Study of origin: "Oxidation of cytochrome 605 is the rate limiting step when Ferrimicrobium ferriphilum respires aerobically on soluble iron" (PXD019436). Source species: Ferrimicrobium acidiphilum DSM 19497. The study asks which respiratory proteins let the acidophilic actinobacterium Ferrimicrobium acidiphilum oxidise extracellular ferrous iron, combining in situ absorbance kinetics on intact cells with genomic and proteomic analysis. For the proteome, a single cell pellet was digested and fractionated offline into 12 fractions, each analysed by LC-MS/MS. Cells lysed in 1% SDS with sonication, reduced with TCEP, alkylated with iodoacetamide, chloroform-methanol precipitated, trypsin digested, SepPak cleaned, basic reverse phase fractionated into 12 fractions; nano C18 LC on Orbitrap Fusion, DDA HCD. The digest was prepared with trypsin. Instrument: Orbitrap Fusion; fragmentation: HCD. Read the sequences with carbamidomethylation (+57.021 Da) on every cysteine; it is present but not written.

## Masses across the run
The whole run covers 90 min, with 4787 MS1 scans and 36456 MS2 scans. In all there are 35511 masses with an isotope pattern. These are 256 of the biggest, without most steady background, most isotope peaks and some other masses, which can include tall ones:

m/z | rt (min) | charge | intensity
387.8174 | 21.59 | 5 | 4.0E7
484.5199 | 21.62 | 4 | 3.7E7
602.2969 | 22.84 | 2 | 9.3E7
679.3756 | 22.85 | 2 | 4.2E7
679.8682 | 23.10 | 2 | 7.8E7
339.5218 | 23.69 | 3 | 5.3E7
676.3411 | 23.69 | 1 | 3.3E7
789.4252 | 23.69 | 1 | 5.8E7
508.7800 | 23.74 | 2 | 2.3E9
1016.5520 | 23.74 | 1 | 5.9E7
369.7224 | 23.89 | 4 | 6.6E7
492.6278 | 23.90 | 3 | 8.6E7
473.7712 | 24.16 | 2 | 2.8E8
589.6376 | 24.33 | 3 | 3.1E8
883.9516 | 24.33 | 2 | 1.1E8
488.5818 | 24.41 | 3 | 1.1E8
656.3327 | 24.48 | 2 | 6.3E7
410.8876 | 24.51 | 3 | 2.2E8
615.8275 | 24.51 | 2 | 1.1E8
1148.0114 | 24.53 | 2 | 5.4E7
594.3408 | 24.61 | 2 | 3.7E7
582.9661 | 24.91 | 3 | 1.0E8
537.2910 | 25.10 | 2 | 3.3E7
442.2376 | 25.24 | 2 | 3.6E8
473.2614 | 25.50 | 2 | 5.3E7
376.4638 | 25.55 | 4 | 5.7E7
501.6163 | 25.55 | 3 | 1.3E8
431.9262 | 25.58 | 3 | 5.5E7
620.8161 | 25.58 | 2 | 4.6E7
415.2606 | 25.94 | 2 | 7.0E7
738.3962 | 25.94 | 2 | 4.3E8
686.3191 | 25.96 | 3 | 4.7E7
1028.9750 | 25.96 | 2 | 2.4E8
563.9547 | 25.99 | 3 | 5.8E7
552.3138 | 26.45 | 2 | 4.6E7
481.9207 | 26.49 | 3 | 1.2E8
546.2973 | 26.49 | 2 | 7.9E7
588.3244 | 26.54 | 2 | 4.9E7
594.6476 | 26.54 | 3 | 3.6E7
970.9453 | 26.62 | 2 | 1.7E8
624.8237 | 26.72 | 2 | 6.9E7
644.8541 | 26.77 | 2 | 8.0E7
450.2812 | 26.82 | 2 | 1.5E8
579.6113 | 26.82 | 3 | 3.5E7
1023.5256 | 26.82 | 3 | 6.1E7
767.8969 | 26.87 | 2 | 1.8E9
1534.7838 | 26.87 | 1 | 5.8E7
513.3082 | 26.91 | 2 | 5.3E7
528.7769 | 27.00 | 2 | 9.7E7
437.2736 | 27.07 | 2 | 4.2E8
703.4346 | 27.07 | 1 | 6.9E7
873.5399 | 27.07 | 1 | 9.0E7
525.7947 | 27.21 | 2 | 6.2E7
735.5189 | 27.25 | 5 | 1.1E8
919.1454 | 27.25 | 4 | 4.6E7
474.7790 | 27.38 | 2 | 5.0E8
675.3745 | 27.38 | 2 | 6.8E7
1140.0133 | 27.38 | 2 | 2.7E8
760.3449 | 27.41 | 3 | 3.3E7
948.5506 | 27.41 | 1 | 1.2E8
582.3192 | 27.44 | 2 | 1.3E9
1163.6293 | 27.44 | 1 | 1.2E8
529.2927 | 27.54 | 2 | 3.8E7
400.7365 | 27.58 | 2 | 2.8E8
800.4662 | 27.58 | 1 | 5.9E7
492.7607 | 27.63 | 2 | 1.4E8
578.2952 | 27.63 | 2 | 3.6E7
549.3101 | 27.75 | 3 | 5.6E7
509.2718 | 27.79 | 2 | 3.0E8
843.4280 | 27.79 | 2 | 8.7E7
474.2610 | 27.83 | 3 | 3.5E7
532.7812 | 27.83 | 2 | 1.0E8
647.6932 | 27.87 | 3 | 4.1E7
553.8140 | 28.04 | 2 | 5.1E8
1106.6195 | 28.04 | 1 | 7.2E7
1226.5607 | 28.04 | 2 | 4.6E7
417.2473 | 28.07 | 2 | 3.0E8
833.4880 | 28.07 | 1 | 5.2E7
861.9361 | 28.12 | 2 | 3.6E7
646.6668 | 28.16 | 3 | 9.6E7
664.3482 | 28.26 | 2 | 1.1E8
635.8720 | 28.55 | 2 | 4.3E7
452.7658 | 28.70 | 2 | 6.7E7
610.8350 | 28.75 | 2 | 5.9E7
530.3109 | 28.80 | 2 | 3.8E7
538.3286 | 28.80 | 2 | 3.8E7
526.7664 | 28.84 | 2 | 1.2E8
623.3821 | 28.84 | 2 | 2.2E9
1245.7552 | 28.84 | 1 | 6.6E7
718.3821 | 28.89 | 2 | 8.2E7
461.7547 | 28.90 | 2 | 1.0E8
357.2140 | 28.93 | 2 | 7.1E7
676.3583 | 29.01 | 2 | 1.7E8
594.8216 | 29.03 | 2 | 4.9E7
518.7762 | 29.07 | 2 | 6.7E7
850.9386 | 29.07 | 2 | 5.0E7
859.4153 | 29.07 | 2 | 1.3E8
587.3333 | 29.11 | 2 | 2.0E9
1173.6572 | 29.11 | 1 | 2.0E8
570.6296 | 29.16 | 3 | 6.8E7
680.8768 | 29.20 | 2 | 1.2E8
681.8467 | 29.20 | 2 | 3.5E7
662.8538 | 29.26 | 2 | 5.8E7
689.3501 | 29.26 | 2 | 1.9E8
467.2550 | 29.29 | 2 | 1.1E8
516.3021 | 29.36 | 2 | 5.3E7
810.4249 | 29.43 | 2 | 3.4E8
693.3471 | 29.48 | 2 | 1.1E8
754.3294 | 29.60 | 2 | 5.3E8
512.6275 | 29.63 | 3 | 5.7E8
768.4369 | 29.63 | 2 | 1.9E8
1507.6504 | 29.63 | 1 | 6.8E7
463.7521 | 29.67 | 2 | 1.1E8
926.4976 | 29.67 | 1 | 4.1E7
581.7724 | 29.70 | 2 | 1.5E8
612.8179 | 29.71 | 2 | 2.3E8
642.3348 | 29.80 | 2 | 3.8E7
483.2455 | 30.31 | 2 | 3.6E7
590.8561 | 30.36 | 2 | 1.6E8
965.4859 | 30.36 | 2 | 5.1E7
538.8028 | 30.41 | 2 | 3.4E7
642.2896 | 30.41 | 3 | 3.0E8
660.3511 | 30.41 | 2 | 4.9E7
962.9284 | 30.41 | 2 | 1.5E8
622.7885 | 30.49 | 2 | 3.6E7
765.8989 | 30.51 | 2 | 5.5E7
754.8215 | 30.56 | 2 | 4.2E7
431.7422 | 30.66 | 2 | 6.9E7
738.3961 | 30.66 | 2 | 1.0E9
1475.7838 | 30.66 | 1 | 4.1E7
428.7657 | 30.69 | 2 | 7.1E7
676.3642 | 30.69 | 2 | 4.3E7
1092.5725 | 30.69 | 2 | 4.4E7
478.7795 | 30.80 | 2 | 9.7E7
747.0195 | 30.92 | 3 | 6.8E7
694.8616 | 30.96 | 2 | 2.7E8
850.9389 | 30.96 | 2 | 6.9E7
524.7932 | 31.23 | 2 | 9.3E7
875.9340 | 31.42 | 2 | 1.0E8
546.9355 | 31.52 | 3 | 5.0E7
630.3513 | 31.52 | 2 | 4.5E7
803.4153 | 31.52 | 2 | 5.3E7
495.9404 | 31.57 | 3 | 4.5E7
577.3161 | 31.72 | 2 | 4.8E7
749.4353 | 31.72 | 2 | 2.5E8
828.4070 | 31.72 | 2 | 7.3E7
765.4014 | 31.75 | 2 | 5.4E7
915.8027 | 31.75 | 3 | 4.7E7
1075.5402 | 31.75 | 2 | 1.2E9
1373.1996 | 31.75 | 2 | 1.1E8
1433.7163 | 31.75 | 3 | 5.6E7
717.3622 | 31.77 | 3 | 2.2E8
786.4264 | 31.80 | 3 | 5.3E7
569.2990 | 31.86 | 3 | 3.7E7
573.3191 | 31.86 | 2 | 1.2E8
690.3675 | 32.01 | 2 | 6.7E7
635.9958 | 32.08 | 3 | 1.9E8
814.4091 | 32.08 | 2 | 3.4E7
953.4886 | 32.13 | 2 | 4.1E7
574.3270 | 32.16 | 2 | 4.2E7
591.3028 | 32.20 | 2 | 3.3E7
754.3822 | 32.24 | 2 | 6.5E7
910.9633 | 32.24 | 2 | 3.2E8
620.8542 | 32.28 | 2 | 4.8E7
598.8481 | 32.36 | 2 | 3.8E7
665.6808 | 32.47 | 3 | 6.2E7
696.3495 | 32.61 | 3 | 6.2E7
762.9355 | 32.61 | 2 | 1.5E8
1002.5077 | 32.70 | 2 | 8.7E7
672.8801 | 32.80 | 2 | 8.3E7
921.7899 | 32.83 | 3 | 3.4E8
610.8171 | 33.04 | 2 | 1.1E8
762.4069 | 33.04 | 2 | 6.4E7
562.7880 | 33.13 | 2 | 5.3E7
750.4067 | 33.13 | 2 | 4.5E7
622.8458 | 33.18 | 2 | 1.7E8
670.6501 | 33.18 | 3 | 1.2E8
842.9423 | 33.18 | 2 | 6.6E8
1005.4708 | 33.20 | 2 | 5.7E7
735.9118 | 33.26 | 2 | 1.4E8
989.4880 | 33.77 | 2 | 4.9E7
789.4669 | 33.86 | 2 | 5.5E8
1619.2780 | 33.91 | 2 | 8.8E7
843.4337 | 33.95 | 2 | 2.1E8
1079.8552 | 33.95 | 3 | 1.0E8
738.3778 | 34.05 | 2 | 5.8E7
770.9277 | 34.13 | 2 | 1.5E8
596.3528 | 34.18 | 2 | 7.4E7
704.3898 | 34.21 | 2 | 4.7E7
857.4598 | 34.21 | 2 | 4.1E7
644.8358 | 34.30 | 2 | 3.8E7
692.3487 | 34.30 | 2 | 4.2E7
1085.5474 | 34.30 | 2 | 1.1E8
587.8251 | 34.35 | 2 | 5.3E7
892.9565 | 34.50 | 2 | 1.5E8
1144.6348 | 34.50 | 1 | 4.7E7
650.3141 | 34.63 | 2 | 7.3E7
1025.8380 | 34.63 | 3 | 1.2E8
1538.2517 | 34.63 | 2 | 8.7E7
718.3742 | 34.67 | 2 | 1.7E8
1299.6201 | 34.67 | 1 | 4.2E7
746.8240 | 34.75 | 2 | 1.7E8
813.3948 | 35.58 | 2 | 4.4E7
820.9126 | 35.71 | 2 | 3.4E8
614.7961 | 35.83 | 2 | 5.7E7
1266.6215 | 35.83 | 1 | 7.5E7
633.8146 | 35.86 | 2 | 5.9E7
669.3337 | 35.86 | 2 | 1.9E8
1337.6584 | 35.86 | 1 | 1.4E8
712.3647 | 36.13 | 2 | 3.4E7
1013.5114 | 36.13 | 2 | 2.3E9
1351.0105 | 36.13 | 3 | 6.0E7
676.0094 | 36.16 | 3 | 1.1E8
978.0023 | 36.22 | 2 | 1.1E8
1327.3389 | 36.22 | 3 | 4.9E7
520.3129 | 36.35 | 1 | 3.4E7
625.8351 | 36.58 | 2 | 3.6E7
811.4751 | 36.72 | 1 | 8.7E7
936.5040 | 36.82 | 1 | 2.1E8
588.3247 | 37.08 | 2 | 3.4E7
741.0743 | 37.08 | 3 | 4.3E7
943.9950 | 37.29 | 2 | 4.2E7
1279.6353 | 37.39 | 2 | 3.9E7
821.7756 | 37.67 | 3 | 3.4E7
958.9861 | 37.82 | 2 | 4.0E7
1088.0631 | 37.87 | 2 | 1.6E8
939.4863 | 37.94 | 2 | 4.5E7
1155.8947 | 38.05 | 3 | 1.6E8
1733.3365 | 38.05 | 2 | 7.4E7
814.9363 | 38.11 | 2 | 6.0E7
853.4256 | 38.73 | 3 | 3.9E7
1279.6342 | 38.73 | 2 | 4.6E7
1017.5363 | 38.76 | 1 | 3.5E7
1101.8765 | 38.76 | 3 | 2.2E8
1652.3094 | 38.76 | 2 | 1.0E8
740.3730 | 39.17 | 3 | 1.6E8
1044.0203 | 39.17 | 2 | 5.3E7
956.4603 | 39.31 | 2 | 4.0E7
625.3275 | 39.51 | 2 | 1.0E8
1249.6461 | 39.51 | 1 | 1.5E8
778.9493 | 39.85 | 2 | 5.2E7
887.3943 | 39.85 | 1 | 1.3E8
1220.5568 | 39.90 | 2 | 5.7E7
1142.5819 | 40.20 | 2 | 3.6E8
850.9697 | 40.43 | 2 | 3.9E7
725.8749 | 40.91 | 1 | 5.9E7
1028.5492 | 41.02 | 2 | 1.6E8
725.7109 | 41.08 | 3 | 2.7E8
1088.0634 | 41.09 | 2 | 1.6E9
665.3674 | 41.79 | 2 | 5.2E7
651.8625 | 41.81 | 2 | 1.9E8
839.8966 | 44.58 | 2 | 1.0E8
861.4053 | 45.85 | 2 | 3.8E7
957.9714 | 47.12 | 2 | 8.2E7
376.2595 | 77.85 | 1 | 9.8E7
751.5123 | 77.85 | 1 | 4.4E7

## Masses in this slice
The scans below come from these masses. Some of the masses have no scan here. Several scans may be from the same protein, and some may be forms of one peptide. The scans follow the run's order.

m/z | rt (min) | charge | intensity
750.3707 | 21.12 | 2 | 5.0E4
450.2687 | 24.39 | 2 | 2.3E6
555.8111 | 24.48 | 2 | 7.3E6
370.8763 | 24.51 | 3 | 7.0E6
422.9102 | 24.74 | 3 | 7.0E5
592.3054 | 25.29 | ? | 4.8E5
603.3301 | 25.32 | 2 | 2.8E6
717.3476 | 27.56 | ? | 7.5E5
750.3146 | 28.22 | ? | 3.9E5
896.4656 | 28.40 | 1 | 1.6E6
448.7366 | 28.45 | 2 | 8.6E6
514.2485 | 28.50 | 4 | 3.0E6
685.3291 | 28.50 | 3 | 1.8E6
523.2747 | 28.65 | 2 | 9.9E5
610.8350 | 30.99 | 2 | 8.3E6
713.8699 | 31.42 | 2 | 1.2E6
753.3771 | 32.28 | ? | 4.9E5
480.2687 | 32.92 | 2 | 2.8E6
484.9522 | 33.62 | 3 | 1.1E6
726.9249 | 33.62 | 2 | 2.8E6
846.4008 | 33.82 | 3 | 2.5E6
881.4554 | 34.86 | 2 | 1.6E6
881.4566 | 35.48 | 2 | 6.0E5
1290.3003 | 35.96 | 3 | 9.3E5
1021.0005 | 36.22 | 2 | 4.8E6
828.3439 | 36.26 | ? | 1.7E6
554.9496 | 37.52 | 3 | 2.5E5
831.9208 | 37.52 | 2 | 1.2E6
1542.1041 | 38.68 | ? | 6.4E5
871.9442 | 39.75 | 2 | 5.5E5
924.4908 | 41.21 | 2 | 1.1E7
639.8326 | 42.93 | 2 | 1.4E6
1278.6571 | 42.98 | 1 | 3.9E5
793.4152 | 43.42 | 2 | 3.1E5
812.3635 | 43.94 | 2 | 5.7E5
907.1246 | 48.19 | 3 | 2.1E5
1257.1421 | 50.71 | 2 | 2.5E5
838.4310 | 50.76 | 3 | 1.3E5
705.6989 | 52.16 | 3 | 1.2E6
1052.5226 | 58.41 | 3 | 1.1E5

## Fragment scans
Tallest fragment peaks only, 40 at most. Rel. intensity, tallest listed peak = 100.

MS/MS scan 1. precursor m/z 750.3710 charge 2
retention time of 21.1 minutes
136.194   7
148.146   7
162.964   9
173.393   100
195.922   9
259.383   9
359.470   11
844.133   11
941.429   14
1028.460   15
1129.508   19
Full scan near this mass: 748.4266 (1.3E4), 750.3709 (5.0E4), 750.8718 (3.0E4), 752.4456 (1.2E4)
Leading candidate: VTVATSTETYSGQR, weak, 60%
From: Protoporphyrinogen oxidase (hemY, A0A0D8FXA6), if the peptide is right
Fragment matches: 1129.508 y10, 1028.460 y9, 941.429 y8

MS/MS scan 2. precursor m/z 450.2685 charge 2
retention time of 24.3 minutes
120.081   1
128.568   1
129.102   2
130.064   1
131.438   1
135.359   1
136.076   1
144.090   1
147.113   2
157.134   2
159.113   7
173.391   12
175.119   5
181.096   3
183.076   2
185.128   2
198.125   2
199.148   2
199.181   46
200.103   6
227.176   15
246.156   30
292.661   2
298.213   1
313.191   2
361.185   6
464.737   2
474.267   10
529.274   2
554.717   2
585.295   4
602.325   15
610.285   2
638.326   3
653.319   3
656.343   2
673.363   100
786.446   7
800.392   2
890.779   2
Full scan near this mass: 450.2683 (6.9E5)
Leading candidate: LIAQLDAR, very strong, 99%
From: Protoporphyrinogen oxidase (hemY, A0A0D8FXA6)
Fragment matches: 673.363 y6, 199.181 a2, 246.156 y2, 227.176 b2, 602.325 y5, 474.267 y4, 786.446 y7, 361.185 y3, 200.103 internal-AQ, 175.119 y1, 585.295 y5-17, 656.343 y6-17, 157.134 internal-IA-28, 185.128 internal-IA, 292.661 y5-18^2, 298.213 b3

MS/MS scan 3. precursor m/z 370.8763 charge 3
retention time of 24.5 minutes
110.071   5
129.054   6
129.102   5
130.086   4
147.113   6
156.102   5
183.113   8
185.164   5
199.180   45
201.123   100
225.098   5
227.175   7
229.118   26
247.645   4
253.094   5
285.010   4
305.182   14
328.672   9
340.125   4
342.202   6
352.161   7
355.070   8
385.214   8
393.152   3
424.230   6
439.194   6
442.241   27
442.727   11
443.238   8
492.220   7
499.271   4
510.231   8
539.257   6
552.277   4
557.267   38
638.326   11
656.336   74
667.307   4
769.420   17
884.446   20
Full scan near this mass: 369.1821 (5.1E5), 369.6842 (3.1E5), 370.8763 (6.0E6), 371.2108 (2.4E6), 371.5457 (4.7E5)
Leading candidate: LLDIVDHSAK, very strong, 99%
From: Small ribosomal subunit protein uS10 (rpsJ, A0A0D8FX42)
Fragment matches: 201.123 y2-17, 656.336 y6, 199.180 a2, 557.267 y5, 442.241 y4, 229.118 internal-LD, 884.446 y8, 769.420 y7, 305.182 y3, 638.326 y6-18, 442.727 y8^2, 328.672 y6^2, 385.214 y7^2, 227.175 b2, 352.161 internal-VDH, 424.230 y4-18, 147.113 y1, 439.194 internal-VDHS, 539.257 y5-18, 342.202 b3, 225.098 internal-HS, 253.094 internal-DH, 110.071 imm. H, 129.102 y1-18, 130.086 y1-17, 340.125 internal-DHS, 499.271 y9^2

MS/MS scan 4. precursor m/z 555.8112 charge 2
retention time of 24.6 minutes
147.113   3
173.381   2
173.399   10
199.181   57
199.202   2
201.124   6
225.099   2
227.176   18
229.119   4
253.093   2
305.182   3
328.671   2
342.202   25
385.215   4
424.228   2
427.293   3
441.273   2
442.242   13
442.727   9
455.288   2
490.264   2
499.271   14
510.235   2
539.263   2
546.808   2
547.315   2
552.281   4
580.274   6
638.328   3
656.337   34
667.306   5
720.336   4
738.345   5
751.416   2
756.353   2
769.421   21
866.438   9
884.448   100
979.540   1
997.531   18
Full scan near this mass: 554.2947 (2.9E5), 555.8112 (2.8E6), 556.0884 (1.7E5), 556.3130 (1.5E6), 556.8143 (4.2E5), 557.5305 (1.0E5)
The same neutral mass as scan 3, in a different charge state and at about the same time. Shared peaks include scan 3's y4, y6, y6^2, y7, y7^2, y8, y8^2 and y9^2.
Leading candidate: LLDIVDHSAK, very strong, 99%
From: Small ribosomal subunit protein uS10 (rpsJ, A0A0D8FX42)
Fragment matches: 884.448 y8, 199.181 a2, 656.337 y6, 342.202 b3, 769.421 y7, 997.531 y9, 227.176 b2, 499.271 y9^2, 442.242 y4, 442.727 y8^2, 866.438 y8-18, 201.124 y2-17, 229.119 internal-LD, 385.215 y7^2, 305.182 y3, 427.293 a4, 638.328 y6-18, 147.113 y1, 455.288 b4, 547.315 p-18^2+i, 424.228 y4-18, 441.273 internal-LDIV, 546.808 p-18^2, 751.416 y7-18, 490.264 y9-18^2, 539.263 y5-18, 253.093 internal-DH, 328.671 y6^2, 225.099 internal-HS

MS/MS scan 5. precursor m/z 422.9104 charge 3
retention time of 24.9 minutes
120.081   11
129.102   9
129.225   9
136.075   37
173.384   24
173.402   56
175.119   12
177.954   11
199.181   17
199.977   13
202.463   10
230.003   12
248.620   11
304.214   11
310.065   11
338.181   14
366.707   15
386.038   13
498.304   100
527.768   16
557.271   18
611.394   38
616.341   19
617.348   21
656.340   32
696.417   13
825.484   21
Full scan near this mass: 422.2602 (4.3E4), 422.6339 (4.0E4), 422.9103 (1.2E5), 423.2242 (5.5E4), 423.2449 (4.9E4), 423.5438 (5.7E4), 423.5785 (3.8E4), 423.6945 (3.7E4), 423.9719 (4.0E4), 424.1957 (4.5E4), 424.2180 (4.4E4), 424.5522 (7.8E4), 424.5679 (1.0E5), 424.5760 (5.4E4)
Compared with scan 4, the neutral mass is about 156.10 Da heavier. Recurring here: that scan's y6. Shifted by that mass: that scan's b3 to 498.304 (b4 here), b4 to 611.394 (b5 here).
Leading candidate: RLLDIVDHSAK, strong, 90%
From: Small ribosomal subunit protein uS10 (rpsJ, A0A0D8FX42)
Fragment matches: 498.304 b4, 611.394 b5, 656.340 y6, 825.484 b7, 557.271 y5, 129.102 y1-18

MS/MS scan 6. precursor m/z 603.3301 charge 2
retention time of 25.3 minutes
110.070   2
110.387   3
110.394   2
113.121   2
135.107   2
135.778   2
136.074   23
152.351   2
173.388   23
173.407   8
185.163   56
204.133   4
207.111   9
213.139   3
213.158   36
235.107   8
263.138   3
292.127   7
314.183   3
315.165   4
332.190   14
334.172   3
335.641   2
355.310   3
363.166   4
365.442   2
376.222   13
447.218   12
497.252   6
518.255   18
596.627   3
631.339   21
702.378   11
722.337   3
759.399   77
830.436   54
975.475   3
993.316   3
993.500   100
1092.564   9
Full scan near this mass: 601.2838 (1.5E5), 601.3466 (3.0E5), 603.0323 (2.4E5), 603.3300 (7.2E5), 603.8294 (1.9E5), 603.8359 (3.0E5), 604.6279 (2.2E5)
Leading candidate: IVYAGALADQGK, very strong, 99%
From: Uncharacterized protein (FEAC_02160, A0A0D8FY12)
Fragment matches: 993.500 y10, 759.399 y8, 185.163 a2, 830.436 y9, 213.158 b2, 136.074 imm. Y, 631.339 y6, 518.255 y5, 332.190 y3, 376.222 b3, 447.218 y4, 702.378 y7, 207.111 internal-YA-28, 1092.564 y11, 235.107 internal-YA, 292.127 internal-YAG, 497.252 y10^2, 204.133 y2, 363.166 internal-YAGA, 315.165 y3-17, 263.138 internal-VY, 975.475 y10-18, 314.183 y3-18, 334.172 internal-VYA

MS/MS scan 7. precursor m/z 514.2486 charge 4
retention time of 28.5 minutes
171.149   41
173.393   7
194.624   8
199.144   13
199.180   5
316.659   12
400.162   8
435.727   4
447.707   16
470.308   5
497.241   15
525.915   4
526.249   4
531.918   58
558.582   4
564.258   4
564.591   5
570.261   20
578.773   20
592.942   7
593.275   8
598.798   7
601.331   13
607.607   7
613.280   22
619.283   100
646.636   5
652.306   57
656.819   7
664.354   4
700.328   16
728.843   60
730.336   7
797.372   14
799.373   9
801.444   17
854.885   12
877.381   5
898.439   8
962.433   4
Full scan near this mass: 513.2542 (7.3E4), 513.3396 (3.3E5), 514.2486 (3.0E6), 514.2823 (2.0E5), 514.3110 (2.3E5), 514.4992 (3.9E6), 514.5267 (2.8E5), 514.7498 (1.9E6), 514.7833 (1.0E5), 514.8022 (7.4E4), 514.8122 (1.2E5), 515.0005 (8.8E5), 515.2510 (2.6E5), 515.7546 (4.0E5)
Leading candidate: VVFDHGSGVYVFDEDGRR, very strong, 99%
From: L-lysine--8-amino-7-oxononanoate transaminase (bioK2, A0A0D8FS89)
Fragment matches: 619.283 y16^3, 728.843 y13^2, 531.918 y14^3, 652.306 y17^3, 171.149 a2, 570.261 y15^3, 578.773 y9^2, 700.328 y12^2, 447.707 y7^2, 497.241 y8^2, 797.372 y14^2, 199.144 b2, 854.885 y15^2, 316.659 y5^2, 799.373 b8, 898.439 b9, 194.624 y3^2, 400.162 internal-FDH, 656.819 y11^2, 877.381 y7-17

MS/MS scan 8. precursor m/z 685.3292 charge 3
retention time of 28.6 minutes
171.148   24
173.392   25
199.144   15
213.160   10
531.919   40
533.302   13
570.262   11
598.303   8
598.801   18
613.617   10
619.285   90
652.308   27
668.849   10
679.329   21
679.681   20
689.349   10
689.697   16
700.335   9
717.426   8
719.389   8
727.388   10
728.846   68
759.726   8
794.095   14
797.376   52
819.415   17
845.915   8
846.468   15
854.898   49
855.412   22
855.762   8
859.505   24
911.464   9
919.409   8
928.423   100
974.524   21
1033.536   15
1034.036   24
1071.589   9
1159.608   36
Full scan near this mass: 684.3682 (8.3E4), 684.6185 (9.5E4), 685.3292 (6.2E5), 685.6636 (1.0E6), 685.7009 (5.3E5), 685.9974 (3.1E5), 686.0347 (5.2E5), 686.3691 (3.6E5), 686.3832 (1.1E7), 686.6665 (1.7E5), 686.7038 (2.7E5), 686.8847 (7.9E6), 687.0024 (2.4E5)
Same neutral mass as scan 7, at another charge and at about the same time. Recurring here: that scan's b2, y12^2, y13^2, y14^2, y16^3 and y17^3.
Leading candidate: VVFDHGSGVYVFDEDGRR, strong, 90%
From: L-lysine--8-amino-7-oxononanoate transaminase (bioK2, A0A0D8FS89)
Fragment matches: 928.423 y16^2, 619.285 y16^3, 728.846 y13^2, 797.376 y14^2, 652.308 y17^3, 171.148 a2, 679.329 p-18^3, 199.144 b2, 570.262 y9-17^2, 700.335 y12^2, 598.303 b5

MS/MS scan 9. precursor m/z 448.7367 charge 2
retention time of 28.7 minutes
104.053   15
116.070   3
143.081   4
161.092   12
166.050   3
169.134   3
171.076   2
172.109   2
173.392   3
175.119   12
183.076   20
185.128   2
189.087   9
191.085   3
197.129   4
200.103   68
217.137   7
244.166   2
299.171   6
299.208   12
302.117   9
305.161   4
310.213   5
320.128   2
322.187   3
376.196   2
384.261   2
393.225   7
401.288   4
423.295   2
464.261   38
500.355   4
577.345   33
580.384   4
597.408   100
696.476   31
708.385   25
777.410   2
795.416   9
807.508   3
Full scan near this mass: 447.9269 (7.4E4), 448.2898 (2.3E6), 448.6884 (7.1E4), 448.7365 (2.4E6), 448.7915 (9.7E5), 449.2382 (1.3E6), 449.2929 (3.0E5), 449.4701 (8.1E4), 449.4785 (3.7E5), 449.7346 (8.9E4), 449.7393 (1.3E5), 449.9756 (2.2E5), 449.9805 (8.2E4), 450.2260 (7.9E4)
Leading candidate: TSMIAAFR, very strong, 99%
From: Cell division protein FtsZ (ftsZ, A0A0D8FTN2)
Fragment matches: 464.261 y4, 577.345 y5, 708.385 y6, 104.053 imm. M, 161.092 a2, 175.119 y1, 189.087 b2, 795.416 y7, 302.117 b3-18, 393.225 y3, 305.161 y2-17, 322.187 y2, 320.128 b3, 171.076 b2-18, 376.196 y3-17, 777.410 y7-18
Probably co-isolated: AQVPVLLR (2+), giving 200.103 b2, 299.171 b3, 401.288 y3, 500.355 y4, 597.408 y5, 696.476 y6

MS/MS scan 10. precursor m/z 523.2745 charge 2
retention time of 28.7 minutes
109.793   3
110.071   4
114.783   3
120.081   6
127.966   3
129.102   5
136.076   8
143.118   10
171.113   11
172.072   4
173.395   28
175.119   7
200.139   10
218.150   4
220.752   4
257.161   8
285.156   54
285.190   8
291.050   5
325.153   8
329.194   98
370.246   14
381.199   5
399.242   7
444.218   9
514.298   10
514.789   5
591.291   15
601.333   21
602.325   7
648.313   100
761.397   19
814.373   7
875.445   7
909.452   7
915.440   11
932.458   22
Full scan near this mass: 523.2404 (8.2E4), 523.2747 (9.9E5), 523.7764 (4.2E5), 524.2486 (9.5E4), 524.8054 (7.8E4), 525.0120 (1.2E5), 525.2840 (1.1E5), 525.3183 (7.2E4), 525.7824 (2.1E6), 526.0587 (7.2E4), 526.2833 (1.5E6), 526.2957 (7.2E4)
Leading candidate: LGNLGFDPGR, very strong, 99%
From: N-acetylmuramoyl-L-alanine amidase CwlA (cwlA, A0A0D8FU26)
Fragment matches: 648.313 y6, 329.194 y3, 285.156 b3, 932.458 y9, 761.397 y7, 591.291 y5, 171.113 b2, 915.440 y9-17, 143.118 a2, 444.218 y4, 257.161 a3, 175.119 y1, 602.325 b6, 875.445 y8, 120.081 imm. F, 381.199 y7^2, 172.072 internal-GN

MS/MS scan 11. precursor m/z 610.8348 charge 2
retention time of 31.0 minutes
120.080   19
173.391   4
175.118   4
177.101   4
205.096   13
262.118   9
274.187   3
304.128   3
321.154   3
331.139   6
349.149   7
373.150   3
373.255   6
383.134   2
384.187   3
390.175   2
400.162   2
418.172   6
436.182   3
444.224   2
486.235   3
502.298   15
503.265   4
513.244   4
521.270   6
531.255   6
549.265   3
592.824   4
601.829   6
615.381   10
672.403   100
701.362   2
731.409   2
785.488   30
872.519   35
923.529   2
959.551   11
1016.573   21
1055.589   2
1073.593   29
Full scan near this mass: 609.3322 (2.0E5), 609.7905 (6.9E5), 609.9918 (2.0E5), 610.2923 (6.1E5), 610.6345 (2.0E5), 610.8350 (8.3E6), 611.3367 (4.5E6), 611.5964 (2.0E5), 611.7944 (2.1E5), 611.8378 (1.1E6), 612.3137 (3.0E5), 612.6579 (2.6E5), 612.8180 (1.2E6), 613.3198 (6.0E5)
Leading candidate: FGGSSIGIEVVR, very strong, 99%
From: D-alanine--D-alanine ligase (ddl, A0A0D8FRK4)
Fragment matches: 672.403 y6, 872.519 y8, 785.488 y7, 1073.593 y11, 1016.573 y10, 120.080 imm. F, 502.298 y4, 205.096 b2, 959.551 y9, 615.381 y5, 262.118 b3, 349.149 b4, 418.172 b5-18, 521.270 a6, 331.139 b4-18, 531.255 b6-18, 373.255 y3, 601.829 p-18^2, 177.101 a2, 175.118 y1, 274.187 y2, 321.154 a4, 436.182 b5, 549.265 b6, 1055.589 y11-18, 701.362 b8-18

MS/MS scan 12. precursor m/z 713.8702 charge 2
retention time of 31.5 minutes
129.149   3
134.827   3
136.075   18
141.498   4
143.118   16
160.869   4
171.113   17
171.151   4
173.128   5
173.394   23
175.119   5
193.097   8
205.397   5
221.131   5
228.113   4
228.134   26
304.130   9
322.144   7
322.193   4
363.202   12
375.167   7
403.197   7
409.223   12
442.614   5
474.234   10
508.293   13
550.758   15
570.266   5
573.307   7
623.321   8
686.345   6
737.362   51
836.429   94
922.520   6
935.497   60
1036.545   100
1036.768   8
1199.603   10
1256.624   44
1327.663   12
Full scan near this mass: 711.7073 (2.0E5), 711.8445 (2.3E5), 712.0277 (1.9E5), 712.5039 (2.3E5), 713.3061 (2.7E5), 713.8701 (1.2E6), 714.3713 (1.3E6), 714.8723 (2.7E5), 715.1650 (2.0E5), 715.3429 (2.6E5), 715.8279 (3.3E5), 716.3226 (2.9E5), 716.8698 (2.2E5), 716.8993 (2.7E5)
Leading candidate: VAGYTVVNDVSFR, very strong, 99%
From: Ureidoglycolate lyase (FEAC_00460, A0A0D8FY25)
Fragment matches: 1036.545 y9, 836.429 y7, 935.497 y8, 737.362 y6, 1256.624 y11, 228.134 b3, 136.075 imm. Y, 171.113 b2, 143.118 a2, 508.293 y4, 409.223 y3, 1327.663 y12, 1199.603 y10, 474.234 b5-18, 623.321 y5, 573.307 b6-18, 175.119 y1, 322.193 y2

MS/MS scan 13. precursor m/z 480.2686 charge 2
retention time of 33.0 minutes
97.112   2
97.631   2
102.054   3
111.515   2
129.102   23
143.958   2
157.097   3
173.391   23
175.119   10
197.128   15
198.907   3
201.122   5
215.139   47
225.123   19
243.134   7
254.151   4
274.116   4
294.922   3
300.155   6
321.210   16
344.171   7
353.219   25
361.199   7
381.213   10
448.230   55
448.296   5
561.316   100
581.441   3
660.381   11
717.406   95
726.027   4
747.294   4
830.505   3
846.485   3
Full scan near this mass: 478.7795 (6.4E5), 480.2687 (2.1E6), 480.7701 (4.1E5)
Leading candidate: ELGVISWR, very strong, 99%
From: histidine kinase (kdpD1, A0A0D8FTC6)
Fragment matches: 561.316 y4, 717.406 y6, 448.230 y3, 215.139 a2, 129.102 internal-GV-28, 225.123 b2-18, 660.381 y5, 175.119 y1, 381.213 b4-18, 243.134 b2, 361.199 y2, 344.171 y2-17, 300.155 b3, 201.122 internal-IS, 102.054 a1, 157.097 internal-GV

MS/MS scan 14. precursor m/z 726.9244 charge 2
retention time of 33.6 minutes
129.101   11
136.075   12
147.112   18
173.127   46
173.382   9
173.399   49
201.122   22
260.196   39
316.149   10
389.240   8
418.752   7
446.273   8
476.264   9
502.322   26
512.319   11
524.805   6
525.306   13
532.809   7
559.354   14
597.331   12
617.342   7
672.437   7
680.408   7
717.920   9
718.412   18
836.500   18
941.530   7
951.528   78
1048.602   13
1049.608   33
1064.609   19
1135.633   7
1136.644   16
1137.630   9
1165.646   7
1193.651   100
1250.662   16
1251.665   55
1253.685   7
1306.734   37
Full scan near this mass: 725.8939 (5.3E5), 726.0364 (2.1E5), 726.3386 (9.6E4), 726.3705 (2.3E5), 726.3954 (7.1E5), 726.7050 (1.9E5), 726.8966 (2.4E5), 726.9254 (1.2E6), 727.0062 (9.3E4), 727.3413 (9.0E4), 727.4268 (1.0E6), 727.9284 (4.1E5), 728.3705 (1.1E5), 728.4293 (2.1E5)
Leading candidate: RLELPAGVDIEIK, very strong, 99%
From: Small ribosomal subunit protein uS10 (rpsJ, A0A0D8FX42)
Fragment matches: 1193.651 b11, 951.528 b9, 260.196 y2, 1306.734 b12, 502.322 y4, 1064.609 b10, 718.412 p-17^2, 147.112 y1, 836.500 b8, 597.331 b11^2, 129.101 y1-18, 512.319 b4, 476.264 b9^2, 717.920 p-18^2, 389.240 y3, 941.530 y9, 617.342 y5, 680.408 b6, 532.809 b10^2, 1165.646 y11-18, 418.752 b8^2

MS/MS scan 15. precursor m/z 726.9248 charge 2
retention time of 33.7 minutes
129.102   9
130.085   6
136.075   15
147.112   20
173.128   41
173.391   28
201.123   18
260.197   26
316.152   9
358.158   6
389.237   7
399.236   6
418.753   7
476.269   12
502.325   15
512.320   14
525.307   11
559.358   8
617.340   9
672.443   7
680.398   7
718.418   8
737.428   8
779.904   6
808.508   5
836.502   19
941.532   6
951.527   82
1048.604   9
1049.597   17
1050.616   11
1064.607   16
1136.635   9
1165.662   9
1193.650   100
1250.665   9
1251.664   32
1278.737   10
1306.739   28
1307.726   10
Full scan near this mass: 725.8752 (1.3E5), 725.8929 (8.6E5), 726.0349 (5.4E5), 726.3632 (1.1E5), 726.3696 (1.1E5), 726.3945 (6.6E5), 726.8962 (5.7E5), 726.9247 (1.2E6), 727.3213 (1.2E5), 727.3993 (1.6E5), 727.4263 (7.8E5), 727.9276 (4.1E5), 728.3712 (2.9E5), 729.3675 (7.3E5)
Same precursor as scan 14 and at about the same time. Shared peaks include scan 14's b11, b12, y1, y2, y3, y4, y5 and y9.
Leading candidate: RLELPAGVDIEIK, very strong, 99%
From: Small ribosomal subunit protein uS10 (rpsJ, A0A0D8FX42)
Fragment matches: 1193.650 b11, 951.527 b9, 1306.739 b12, 260.197 y2, 147.112 y1, 836.502 b8, 1064.607 b10, 502.325 y4, 512.320 b4, 476.269 b9^2, 1278.737 y12-18, 1165.662 y11-18, 617.340 y5, 129.102 y1-18, 718.418 p-17^2, 737.428 b7, 418.753 b8^2, 389.237 y3, 680.398 b6, 399.236 b3, 941.532 y9, 130.085 y1-17, 808.508 a8

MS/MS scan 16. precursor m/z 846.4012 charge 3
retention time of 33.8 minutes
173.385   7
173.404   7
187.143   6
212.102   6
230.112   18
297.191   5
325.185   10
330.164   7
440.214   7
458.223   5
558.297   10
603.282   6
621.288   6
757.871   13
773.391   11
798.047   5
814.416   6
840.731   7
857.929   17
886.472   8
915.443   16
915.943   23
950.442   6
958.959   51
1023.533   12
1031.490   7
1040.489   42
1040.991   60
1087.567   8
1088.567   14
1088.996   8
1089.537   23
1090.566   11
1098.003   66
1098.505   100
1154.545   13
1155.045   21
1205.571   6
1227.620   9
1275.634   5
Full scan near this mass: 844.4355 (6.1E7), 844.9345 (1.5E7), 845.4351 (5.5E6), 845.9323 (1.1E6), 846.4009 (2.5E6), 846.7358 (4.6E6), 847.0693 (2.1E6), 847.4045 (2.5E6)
Leading candidate: GATLDYSDSLSEAGFHITNPNATR, very strong, 99%
From: Iron-sulfur cluster insertion protein ErpA (erpA, A0A0D8FXF2)
Fragment matches: 1098.505 y20^2+i, 1098.003 y20^2, 1040.991 y19^2+i, 958.959 y18^2, 1040.489 y19^2, 915.943 y17^2+i, 1155.045 y21^2+i, 230.112 b3, 857.929 y16^2, 915.443 y17^2, 757.871 y14^2, 1154.545 y21^2, 1023.533 y9, 773.391 y7, 558.297 y5, 325.185 b4-18, 1227.620 y11, 886.472 y8, 1088.996 y20-18^2, 330.164 internal-TLD, 840.731 p-17^3, 440.214 b5-18, 1031.490 y19-18^2, 212.102 b3-18, 814.416 y15^2, 621.288 b6, 950.442 y18-17^2, 603.282 b6-18, 458.223 b5

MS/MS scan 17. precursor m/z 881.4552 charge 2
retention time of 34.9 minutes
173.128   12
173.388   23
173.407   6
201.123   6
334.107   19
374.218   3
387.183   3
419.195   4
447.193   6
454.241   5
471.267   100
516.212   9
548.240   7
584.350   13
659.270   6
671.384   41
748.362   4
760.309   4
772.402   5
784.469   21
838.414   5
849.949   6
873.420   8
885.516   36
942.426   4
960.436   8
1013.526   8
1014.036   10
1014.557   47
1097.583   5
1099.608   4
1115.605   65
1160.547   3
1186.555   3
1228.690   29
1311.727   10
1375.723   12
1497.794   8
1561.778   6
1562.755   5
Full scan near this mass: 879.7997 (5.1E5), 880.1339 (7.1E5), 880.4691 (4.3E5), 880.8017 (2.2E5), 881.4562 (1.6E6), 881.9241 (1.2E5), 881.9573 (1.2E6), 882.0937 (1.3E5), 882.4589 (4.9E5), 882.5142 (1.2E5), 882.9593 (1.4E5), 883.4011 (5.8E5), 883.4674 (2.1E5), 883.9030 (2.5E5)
Leading candidate: SIN(+0.98)AM(+15.99)LTETISIPGAAR, strong, 95%
From: Lipoprotein LprG (FEAC_11590, A0A0D8FUR9)
Fragment matches: 471.267 y5, 1115.605 y11, 1014.557 y10, 671.384 y7, 885.516 y9, 1228.690 y12, 784.469 y8, 334.107 internal-N(+0.98)AM(+15.99), 584.350 y6, 1375.723 y13, 173.128 a2, 1311.727 y13-64, 516.212 b5-18, 960.436 b9-18, 1497.794 y15-64, 201.123 b2, 447.193 internal-IN(+0.98)AM(+15.99), 1561.778 y15, 454.241 y5-17, 1160.547 b11-18, 387.183 b4, 374.218 y4

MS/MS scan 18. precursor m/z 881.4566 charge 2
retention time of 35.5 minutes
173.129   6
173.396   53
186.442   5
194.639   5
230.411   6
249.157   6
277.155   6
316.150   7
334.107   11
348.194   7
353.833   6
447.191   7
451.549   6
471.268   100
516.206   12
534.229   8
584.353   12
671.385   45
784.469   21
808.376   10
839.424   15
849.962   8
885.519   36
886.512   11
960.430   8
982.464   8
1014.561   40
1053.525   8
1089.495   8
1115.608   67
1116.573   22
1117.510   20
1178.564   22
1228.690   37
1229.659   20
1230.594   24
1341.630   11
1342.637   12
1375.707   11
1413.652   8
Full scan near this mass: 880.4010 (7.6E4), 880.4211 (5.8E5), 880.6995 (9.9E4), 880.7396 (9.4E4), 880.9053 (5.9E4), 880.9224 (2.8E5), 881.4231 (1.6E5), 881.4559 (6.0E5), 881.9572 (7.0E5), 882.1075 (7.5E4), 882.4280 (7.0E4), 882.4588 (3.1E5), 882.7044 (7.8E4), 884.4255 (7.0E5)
The same precursor as scan 17. Shared peaks include that scan's y5, y6, y7, y8, y9, y10, y11 and y12.
Leading candidate: SIN(+0.98)AM(+15.99)LTETISIPGAAR, strong, 95%
From: Lipoprotein LprG (FEAC_11590, A0A0D8FUR9)
Fragment matches: 471.268 y5, 1115.608 y11, 671.385 y7, 1014.561 y10, 1228.690 y12, 885.519 y9, 1178.564 b11, 784.469 y8, 584.353 y6, 334.107 internal-N(+0.98)AM(+15.99), 960.430 b9-18, 534.229 b5, 316.150 b3, 447.191 internal-IN(+0.98)AM(+15.99), 173.129 a2

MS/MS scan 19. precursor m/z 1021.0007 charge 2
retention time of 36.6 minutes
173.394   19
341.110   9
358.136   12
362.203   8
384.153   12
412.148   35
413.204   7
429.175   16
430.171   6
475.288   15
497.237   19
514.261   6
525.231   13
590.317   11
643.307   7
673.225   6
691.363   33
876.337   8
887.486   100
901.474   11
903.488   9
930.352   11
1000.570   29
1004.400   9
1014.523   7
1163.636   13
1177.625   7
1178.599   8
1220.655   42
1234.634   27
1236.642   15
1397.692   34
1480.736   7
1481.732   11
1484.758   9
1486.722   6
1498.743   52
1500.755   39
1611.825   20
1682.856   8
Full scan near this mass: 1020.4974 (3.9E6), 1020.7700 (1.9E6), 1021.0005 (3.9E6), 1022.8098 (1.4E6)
Leading candidate: no peptide assigned

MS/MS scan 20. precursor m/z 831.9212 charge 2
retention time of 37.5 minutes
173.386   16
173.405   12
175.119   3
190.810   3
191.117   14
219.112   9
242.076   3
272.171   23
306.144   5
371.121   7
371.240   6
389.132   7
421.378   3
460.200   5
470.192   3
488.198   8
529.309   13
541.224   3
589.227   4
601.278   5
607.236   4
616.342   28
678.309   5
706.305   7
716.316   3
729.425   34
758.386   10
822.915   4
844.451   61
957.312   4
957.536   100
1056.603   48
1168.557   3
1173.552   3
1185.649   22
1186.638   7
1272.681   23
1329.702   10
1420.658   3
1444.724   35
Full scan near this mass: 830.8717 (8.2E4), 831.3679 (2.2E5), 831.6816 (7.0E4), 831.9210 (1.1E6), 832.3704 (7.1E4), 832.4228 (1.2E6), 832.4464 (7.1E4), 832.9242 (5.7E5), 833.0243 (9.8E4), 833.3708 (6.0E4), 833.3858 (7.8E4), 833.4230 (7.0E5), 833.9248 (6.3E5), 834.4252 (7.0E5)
Leading candidate: FAN(+0.98)GSEVLDLSSAVPR, very strong, 99%
From: ThiS family protein (FEAC_16930, A0A0D8FTK4)
Fragment matches: 957.536 y9, 844.451 y8, 1056.603 y10, 1444.724 y14, 729.425 y7, 616.342 y6, 272.171 y2, 1272.681 y12, 1185.649 y11, 191.117 a2, 529.309 y5, 1329.702 y13, 758.386 y15^2, 219.112 b2, 389.132 internal-N(+0.98)GSE, 706.305 b7, 371.240 y3, 306.144 a3, 678.309 a7, 589.227 b6-18, 607.236 b6, 822.915 p-18^2, 175.119 y1

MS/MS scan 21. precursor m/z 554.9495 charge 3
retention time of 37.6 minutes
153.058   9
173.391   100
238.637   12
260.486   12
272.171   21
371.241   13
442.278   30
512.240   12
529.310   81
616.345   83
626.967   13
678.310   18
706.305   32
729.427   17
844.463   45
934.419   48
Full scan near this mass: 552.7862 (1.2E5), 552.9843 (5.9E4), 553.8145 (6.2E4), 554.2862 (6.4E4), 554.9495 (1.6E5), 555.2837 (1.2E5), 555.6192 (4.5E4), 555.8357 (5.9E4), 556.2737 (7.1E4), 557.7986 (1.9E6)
The same neutral mass as scan 20, at another charge and at about the same time. The peaks in common include scan 20's b7, y2, y3, y5, y6, y7 and y8.
Leading candidate: FAN(+0.98)GSEVLDLSSAVPR, strong, 90%
From: ThiS family protein (FEAC_16930, A0A0D8FTK4)
Fragment matches: 616.345 y6, 529.310 y5, 934.419 b9, 844.463 y8, 706.305 b7, 442.278 y4, 272.171 y2, 678.310 a7, 729.427 y7, 371.241 y3

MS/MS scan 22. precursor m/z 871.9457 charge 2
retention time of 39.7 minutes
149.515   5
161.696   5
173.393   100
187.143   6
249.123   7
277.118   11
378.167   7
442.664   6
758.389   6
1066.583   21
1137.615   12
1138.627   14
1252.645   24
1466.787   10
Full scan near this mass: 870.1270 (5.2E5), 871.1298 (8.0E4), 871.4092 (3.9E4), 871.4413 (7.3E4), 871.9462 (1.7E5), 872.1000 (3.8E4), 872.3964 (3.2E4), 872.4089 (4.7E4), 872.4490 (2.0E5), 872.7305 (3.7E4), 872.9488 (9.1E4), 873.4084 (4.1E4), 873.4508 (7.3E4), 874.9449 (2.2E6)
Leading candidate: FETIDAGEAILYATTK, strong, 90%
From: Ureidoglycolate lyase (FEAC_00460, A0A0D8FY25)
Fragment matches: 1252.645 y12, 1066.583 y10, 1138.627 y11+i, 1137.615 y11, 277.118 b2, 1466.787 y14, 249.123 a2, 378.167 b3

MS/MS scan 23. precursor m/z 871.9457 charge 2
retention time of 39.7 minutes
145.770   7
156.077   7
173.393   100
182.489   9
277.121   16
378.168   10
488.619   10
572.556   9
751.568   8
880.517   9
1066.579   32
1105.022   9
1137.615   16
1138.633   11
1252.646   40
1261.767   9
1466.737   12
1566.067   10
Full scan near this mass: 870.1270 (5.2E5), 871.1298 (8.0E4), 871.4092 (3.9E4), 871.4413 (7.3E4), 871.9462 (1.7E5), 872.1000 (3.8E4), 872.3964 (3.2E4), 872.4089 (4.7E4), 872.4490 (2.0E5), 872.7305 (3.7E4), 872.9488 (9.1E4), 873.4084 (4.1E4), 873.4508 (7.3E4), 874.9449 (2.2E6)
The same precursor as scan 22 and at about the same time. Shared peaks include scan 22's b2, b3, y10, y11 and y12.
Leading candidate: FETIDAGEAILYATTK, strong, 90%
From: Ureidoglycolate lyase (FEAC_00460, A0A0D8FY25)
Fragment matches: 1252.646 y12, 1066.579 y10, 277.121 b2, 1137.615 y11, 378.168 b3, 880.517 y8

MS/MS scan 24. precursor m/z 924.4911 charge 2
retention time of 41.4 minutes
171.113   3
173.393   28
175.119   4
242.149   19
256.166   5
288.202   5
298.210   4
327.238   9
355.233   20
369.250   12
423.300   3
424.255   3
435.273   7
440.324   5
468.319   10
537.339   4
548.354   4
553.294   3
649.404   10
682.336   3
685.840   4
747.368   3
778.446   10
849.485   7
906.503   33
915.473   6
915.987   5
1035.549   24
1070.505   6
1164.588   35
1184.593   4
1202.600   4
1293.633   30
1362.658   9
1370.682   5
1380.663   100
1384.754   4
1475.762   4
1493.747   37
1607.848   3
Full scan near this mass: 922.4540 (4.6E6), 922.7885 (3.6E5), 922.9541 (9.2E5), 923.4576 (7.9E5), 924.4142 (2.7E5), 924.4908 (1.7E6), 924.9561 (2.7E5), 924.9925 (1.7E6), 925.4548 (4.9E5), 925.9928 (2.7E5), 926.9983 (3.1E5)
Leading candidate: VAALLSEEEGAETLFLR, very strong, 99%
From: Iron-sulfur cluster insertion protein ErpA (erpA, A0A0D8FXF2)
Fragment matches: 1380.663 y12, 1493.747 y13, 1164.588 y10, 906.503 y8, 1293.633 y11, 1035.549 y9, 355.233 b4, 242.149 b3, 369.250 internal-AALL, 468.319 b5, 649.404 y5, 778.446 y6, 327.238 a4, 1362.658 y12-18, 435.273 y3, 849.485 y7, 288.202 y2, 440.324 a5, 256.166 internal-AAL, 175.119 y1, 548.354 y4, 537.339 b6-18, 298.210 internal-ALL, 171.113 b2

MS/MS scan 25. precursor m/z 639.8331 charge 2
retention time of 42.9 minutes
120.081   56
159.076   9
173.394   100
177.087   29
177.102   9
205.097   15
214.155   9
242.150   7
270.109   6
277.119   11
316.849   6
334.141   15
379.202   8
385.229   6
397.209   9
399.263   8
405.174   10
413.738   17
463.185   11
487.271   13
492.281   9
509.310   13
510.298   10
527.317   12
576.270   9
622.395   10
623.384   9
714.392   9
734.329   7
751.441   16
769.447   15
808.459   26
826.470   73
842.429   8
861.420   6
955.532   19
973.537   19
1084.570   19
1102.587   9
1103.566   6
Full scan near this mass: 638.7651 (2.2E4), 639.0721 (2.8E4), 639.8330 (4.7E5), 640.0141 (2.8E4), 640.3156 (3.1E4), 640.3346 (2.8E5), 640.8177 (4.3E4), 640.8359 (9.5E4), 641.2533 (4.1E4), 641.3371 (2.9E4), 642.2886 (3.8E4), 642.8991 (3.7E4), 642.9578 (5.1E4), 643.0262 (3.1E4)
Leading candidate: QIATILEGFEAS, very strong, 99%
From: (S)-3-amino-2-methylpropionate transaminase (davT1, A0A0D8FYL7)
Fragment matches: 826.470 b8, 120.081 imm. F, 177.087 y2, 808.459 b8-18, 1084.570 b10-18, 973.537 b9, 955.532 b9-18, 751.441 b7-18, 769.447 b7, 205.097 internal-GF, 334.141 internal-EGF, 509.310 b5-18, 527.317 b5, 277.119 internal-FE, 463.185 internal-EGFE, 510.298 b5-17, 405.174 internal-GFEA, 622.395 b6-18, 214.155 a2, 159.076 y2-18, 177.102 internal-GF-28, 397.209 b4-17, 1102.587 b10, 623.384 b6-17, 399.263 internal-IATI, 734.329 y7-18, 242.150 b2

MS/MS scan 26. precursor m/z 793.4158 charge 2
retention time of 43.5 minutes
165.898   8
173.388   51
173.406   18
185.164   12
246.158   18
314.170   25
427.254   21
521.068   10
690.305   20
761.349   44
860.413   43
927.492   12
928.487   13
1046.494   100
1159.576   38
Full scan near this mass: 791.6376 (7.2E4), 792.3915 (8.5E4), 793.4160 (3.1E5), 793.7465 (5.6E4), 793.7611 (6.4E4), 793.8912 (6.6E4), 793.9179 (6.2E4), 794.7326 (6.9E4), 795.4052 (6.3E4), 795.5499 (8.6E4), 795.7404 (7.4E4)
Leading candidate: ELALLWVADDVDAR, very strong, 99%
From: histidine kinase (kdpD1, A0A0D8FTC6)
Fragment matches: 1046.494 y9, 761.349 y7, 860.413 y8, 1159.576 y10, 314.170 b3, 427.254 b4, 690.305 y6, 246.158 y2

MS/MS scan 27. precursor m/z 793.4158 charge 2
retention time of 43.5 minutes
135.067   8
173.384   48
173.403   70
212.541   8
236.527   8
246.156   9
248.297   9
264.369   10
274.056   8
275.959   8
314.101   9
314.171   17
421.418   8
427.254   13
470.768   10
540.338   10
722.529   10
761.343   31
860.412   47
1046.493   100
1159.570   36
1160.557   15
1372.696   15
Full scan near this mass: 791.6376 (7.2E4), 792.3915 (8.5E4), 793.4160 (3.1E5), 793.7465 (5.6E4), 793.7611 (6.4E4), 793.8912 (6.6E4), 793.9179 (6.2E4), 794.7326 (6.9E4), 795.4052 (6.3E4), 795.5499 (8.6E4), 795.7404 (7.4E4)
Same precursor as scan 26 and at about the same time. Recurring here: that scan's b3, b4, y2, y7, y8, y9 and y10.
Leading candidate: ELALLWVADDVDAR, strong, 90%
From: histidine kinase (kdpD1, A0A0D8FTC6)
Fragment matches: 1046.493 y9, 860.412 y8, 1159.570 y10, 761.343 y7, 314.171 b3, 427.254 b4, 540.338 b5, 246.156 y2

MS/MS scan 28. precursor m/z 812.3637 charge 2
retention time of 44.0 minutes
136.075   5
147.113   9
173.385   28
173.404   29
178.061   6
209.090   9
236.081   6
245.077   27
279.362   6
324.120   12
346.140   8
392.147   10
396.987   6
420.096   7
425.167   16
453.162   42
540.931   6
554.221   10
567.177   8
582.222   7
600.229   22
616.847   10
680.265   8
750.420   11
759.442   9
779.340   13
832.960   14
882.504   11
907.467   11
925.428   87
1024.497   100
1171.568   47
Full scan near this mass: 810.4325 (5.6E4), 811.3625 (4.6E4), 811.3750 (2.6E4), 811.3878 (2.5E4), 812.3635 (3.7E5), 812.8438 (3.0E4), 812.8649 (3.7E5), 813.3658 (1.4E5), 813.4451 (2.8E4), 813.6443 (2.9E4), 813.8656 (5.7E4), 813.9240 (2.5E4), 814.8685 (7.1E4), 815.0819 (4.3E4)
Leading candidate: no reliable match

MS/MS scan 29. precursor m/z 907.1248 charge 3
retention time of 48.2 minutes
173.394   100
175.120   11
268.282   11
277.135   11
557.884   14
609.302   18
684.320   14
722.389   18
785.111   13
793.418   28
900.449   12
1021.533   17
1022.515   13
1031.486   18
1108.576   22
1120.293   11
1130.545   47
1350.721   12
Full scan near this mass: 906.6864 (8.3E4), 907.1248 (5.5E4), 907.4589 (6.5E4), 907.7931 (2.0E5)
Leading candidate: NGVGQVFAEEVPAAELSDLAITEFGR, strong, 90%
From: Dimethyl sulfoxide reductase DmsA (dmsA, A0A0D8FXE4)
Fragment matches: 1130.545 b11, 793.418 y7, 1108.576 y10, 1031.486 b10, 722.389 y6, 609.302 y5, 1021.533 y9, 1350.721 y12, 900.449 y17-18^2, 175.120 y1

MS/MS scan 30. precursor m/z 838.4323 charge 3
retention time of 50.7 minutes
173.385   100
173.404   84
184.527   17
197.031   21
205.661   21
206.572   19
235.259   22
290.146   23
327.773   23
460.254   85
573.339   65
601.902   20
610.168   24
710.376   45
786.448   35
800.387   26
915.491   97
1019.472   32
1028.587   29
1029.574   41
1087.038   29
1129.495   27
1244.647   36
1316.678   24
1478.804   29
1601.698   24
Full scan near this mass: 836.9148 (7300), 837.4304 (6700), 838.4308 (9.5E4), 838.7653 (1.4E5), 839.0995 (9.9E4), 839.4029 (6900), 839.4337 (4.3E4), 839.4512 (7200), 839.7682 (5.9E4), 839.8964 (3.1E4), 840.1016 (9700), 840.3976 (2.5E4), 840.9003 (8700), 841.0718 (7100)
Leading candidate: IDLPAAEPDLYASEIENVLGIDR, strong, 90%
From: Elongation factor 4 (lepA, A0A0D8FUR6)
Fragment matches: 915.491 y8, 460.254 y4, 573.339 y5, 710.376 b7, 1244.647 y11, 786.448 y7, 1028.587 y9, 290.146 y2

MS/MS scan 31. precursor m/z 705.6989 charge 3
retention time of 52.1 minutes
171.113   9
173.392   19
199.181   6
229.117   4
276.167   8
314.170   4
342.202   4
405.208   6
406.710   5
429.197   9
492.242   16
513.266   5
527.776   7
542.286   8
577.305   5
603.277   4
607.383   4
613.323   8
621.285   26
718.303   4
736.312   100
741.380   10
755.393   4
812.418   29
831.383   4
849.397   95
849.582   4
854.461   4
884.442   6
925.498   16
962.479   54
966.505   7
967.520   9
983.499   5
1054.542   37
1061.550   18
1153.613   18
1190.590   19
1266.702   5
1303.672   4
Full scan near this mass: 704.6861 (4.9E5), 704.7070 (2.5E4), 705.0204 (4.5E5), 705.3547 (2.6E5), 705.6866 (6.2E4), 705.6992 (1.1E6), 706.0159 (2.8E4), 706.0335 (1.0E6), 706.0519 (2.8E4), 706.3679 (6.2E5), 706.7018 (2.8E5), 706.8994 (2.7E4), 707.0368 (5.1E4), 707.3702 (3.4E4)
Leading candidate: AVEELAQALEVLIDESETR, very strong, 99%
From: GDP-mannose-dependent alpha-(1-2)-phosphatidylinositol mannosyltransferase (pimA1, A0A0D8FYY7)
Fragment matches: 736.312 y6, 849.397 y7, 962.479 y8, 1054.542 b10, 812.418 b8, 621.285 y5, 1190.590 y10, 1061.550 y9, 1153.613 b11, 492.242 y4, 925.498 b9, 741.380 b7, 171.113 b2, 429.197 b4, 613.323 b6, 542.286 b5, 276.167 y2, 405.208 y3, 1266.702 b12, 831.383 y7-18, 342.202 internal-LEV, 718.303 y6-18, 314.170 internal-ELA, 1303.672 y11, 603.277 y5-18, 229.117 internal-VE

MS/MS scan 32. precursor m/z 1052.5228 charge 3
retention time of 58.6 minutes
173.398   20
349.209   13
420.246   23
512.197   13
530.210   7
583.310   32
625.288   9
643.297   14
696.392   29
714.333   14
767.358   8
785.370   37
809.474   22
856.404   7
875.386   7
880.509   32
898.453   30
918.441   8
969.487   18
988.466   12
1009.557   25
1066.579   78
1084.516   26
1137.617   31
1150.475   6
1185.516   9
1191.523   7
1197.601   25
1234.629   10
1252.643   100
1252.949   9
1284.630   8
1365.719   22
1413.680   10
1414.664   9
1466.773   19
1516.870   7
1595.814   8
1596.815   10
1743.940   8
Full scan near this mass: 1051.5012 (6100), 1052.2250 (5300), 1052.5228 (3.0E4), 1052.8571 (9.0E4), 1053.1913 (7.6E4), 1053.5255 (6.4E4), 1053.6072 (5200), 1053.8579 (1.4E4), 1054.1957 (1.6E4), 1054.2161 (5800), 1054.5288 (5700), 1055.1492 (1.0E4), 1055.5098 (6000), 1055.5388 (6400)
Against scan 22, the neutral mass is about 1412.67 Da heavier. The peaks in common include scan 22's y10, y11, y12 and y14.
Leading candidate: ELDGDIAALADISEFETIDAGEAILYATTK, very strong, 99%
From: Ureidoglycolate lyase (FEAC_00460, A0A0D8FY25)
Fragment matches: 1252.643 y12, 1066.579 y10, 785.370 b8, 583.310 y5, 880.509 y8, 1137.617 y11, 898.453 b9, 696.392 y6, 1084.516 b11, 1197.601 b12, 1009.557 y9, 420.246 y4, 1365.719 y13, 809.474 y7, 1466.773 y14, 969.487 b10, 714.333 b7, 643.297 b6, 349.209 y3, 512.197 b5-18, 1234.629 y12-18, 1413.680 b14, 1596.815 y15+i, 625.288 b6-18, 767.358 b8-18, 1595.814 y15, 1284.630 b13, 530.210 b5

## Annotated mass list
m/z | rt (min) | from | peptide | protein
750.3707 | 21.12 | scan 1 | VTVATSTETYSGQR (uncertain) | hemY, if the peptide is right
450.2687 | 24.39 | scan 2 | LIAQLDAR | hemY
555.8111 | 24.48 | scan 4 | LLDIVDHSAK | rpsJ
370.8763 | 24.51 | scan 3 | LLDIVDHSAK | rpsJ
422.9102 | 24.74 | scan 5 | RLLDIVDHSAK | rpsJ
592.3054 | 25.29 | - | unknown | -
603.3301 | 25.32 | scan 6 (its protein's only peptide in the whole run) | IVYAGALADQGK | Uncharacterized protein (A0A0D8FY12) (rests on one peptide)
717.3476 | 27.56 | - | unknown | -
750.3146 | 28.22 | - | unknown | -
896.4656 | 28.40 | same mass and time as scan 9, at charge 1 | TSMIAAFR | ftsZ
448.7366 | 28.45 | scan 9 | TSMIAAFR | ftsZ
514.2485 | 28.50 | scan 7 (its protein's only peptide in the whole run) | VVFDHGSGVYVFDEDGRR | bioK2 (rests on one peptide)
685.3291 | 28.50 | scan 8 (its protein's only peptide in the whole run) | VVFDHGSGVYVFDEDGRR | bioK2 (rests on one peptide)
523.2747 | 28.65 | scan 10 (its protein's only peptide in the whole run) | LGNLGFDPGR | cwlA (rests on one peptide)
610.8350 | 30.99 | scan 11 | FGGSSIGIEVVR | ddl
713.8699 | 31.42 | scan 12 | VAGYTVVNDVSFR | Ureidoglycolate lyase (A0A0D8FY25)
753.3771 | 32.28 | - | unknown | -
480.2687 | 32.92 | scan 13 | ELGVISWR | kdpD1
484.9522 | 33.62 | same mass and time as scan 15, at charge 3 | RLELPAGVDIEIK | rpsJ
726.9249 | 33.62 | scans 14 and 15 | RLELPAGVDIEIK | rpsJ
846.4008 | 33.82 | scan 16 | GATLDYSDSLSEAGFHITNPNATR | erpA
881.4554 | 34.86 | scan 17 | SIN(+0.98)AM(+15.99)LTETISIPGAAR | Lipoprotein LprG (A0A0D8FUR9)
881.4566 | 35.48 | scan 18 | SIN(+0.98)AM(+15.99)LTETISIPGAAR | Lipoprotein LprG (A0A0D8FUR9)
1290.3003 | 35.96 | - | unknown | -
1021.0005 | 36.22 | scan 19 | unknown | -
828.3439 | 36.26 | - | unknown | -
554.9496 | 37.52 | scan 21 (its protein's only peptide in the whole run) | FAN(+0.98)GSEVLDLSSAVPR | ThiS family protein (A0A0D8FTK4) (rests on one peptide)
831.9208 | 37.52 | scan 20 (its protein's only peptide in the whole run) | FAN(+0.98)GSEVLDLSSAVPR | ThiS family protein (A0A0D8FTK4) (rests on one peptide)
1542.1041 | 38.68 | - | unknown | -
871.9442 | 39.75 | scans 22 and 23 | FETIDAGEAILYATTK | Ureidoglycolate lyase (A0A0D8FY25)
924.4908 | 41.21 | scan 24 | VAALLSEEEGAETLFLR | erpA
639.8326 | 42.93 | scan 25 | QIATILEGFEAS | davT1
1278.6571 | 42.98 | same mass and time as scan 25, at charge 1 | QIATILEGFEAS | davT1
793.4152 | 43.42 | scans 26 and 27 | ELALLWVADDVDAR | kdpD1
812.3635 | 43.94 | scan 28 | unknown | -
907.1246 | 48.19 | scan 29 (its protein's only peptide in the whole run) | NGVGQVFAEEVPAAELSDLAITEFGR | dmsA (rests on one peptide)
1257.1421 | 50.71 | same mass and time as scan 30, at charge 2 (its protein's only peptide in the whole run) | IDLPAAEPDLYASEIENVLGIDR | lepA (rests on one peptide)
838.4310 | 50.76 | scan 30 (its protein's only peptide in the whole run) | IDLPAAEPDLYASEIENVLGIDR | lepA (rests on one peptide)
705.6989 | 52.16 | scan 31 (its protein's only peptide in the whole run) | AVEELAQALEVLIDESETR | pimA1 (rests on one peptide)
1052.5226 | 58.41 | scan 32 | ELDGDIAALADISEFETIDAGEAILYATTK | Ureidoglycolate lyase (A0A0D8FY25)

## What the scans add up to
- Scans 3, 4, 5, 14 and 15: 3 peptides of Small ribosomal subunit protein uS10 (rpsJ, A0A0D8FX42). These scans cover residues 73-83 and 90-102 of its 106 residues.
- Scans 12, 22, 23 and 32: 3 peptides of Ureidoglycolate lyase (FEAC_00460, A0A0D8FY25). These scans cover residues 36-65 and 144-156 of its 281 residues.
- Scans 13, 26 and 27: 2 peptides of histidine kinase (kdpD1, A0A0D8FTC6). These scans cover residues 194-207 and 380-387 of its 846 residues.
- Scans 16 and 24: 2 peptides of Iron-sulfur cluster insertion protein ErpA (erpA, A0A0D8FXF2). These scans cover residues 25-41 and 88-111 of its 120 residues.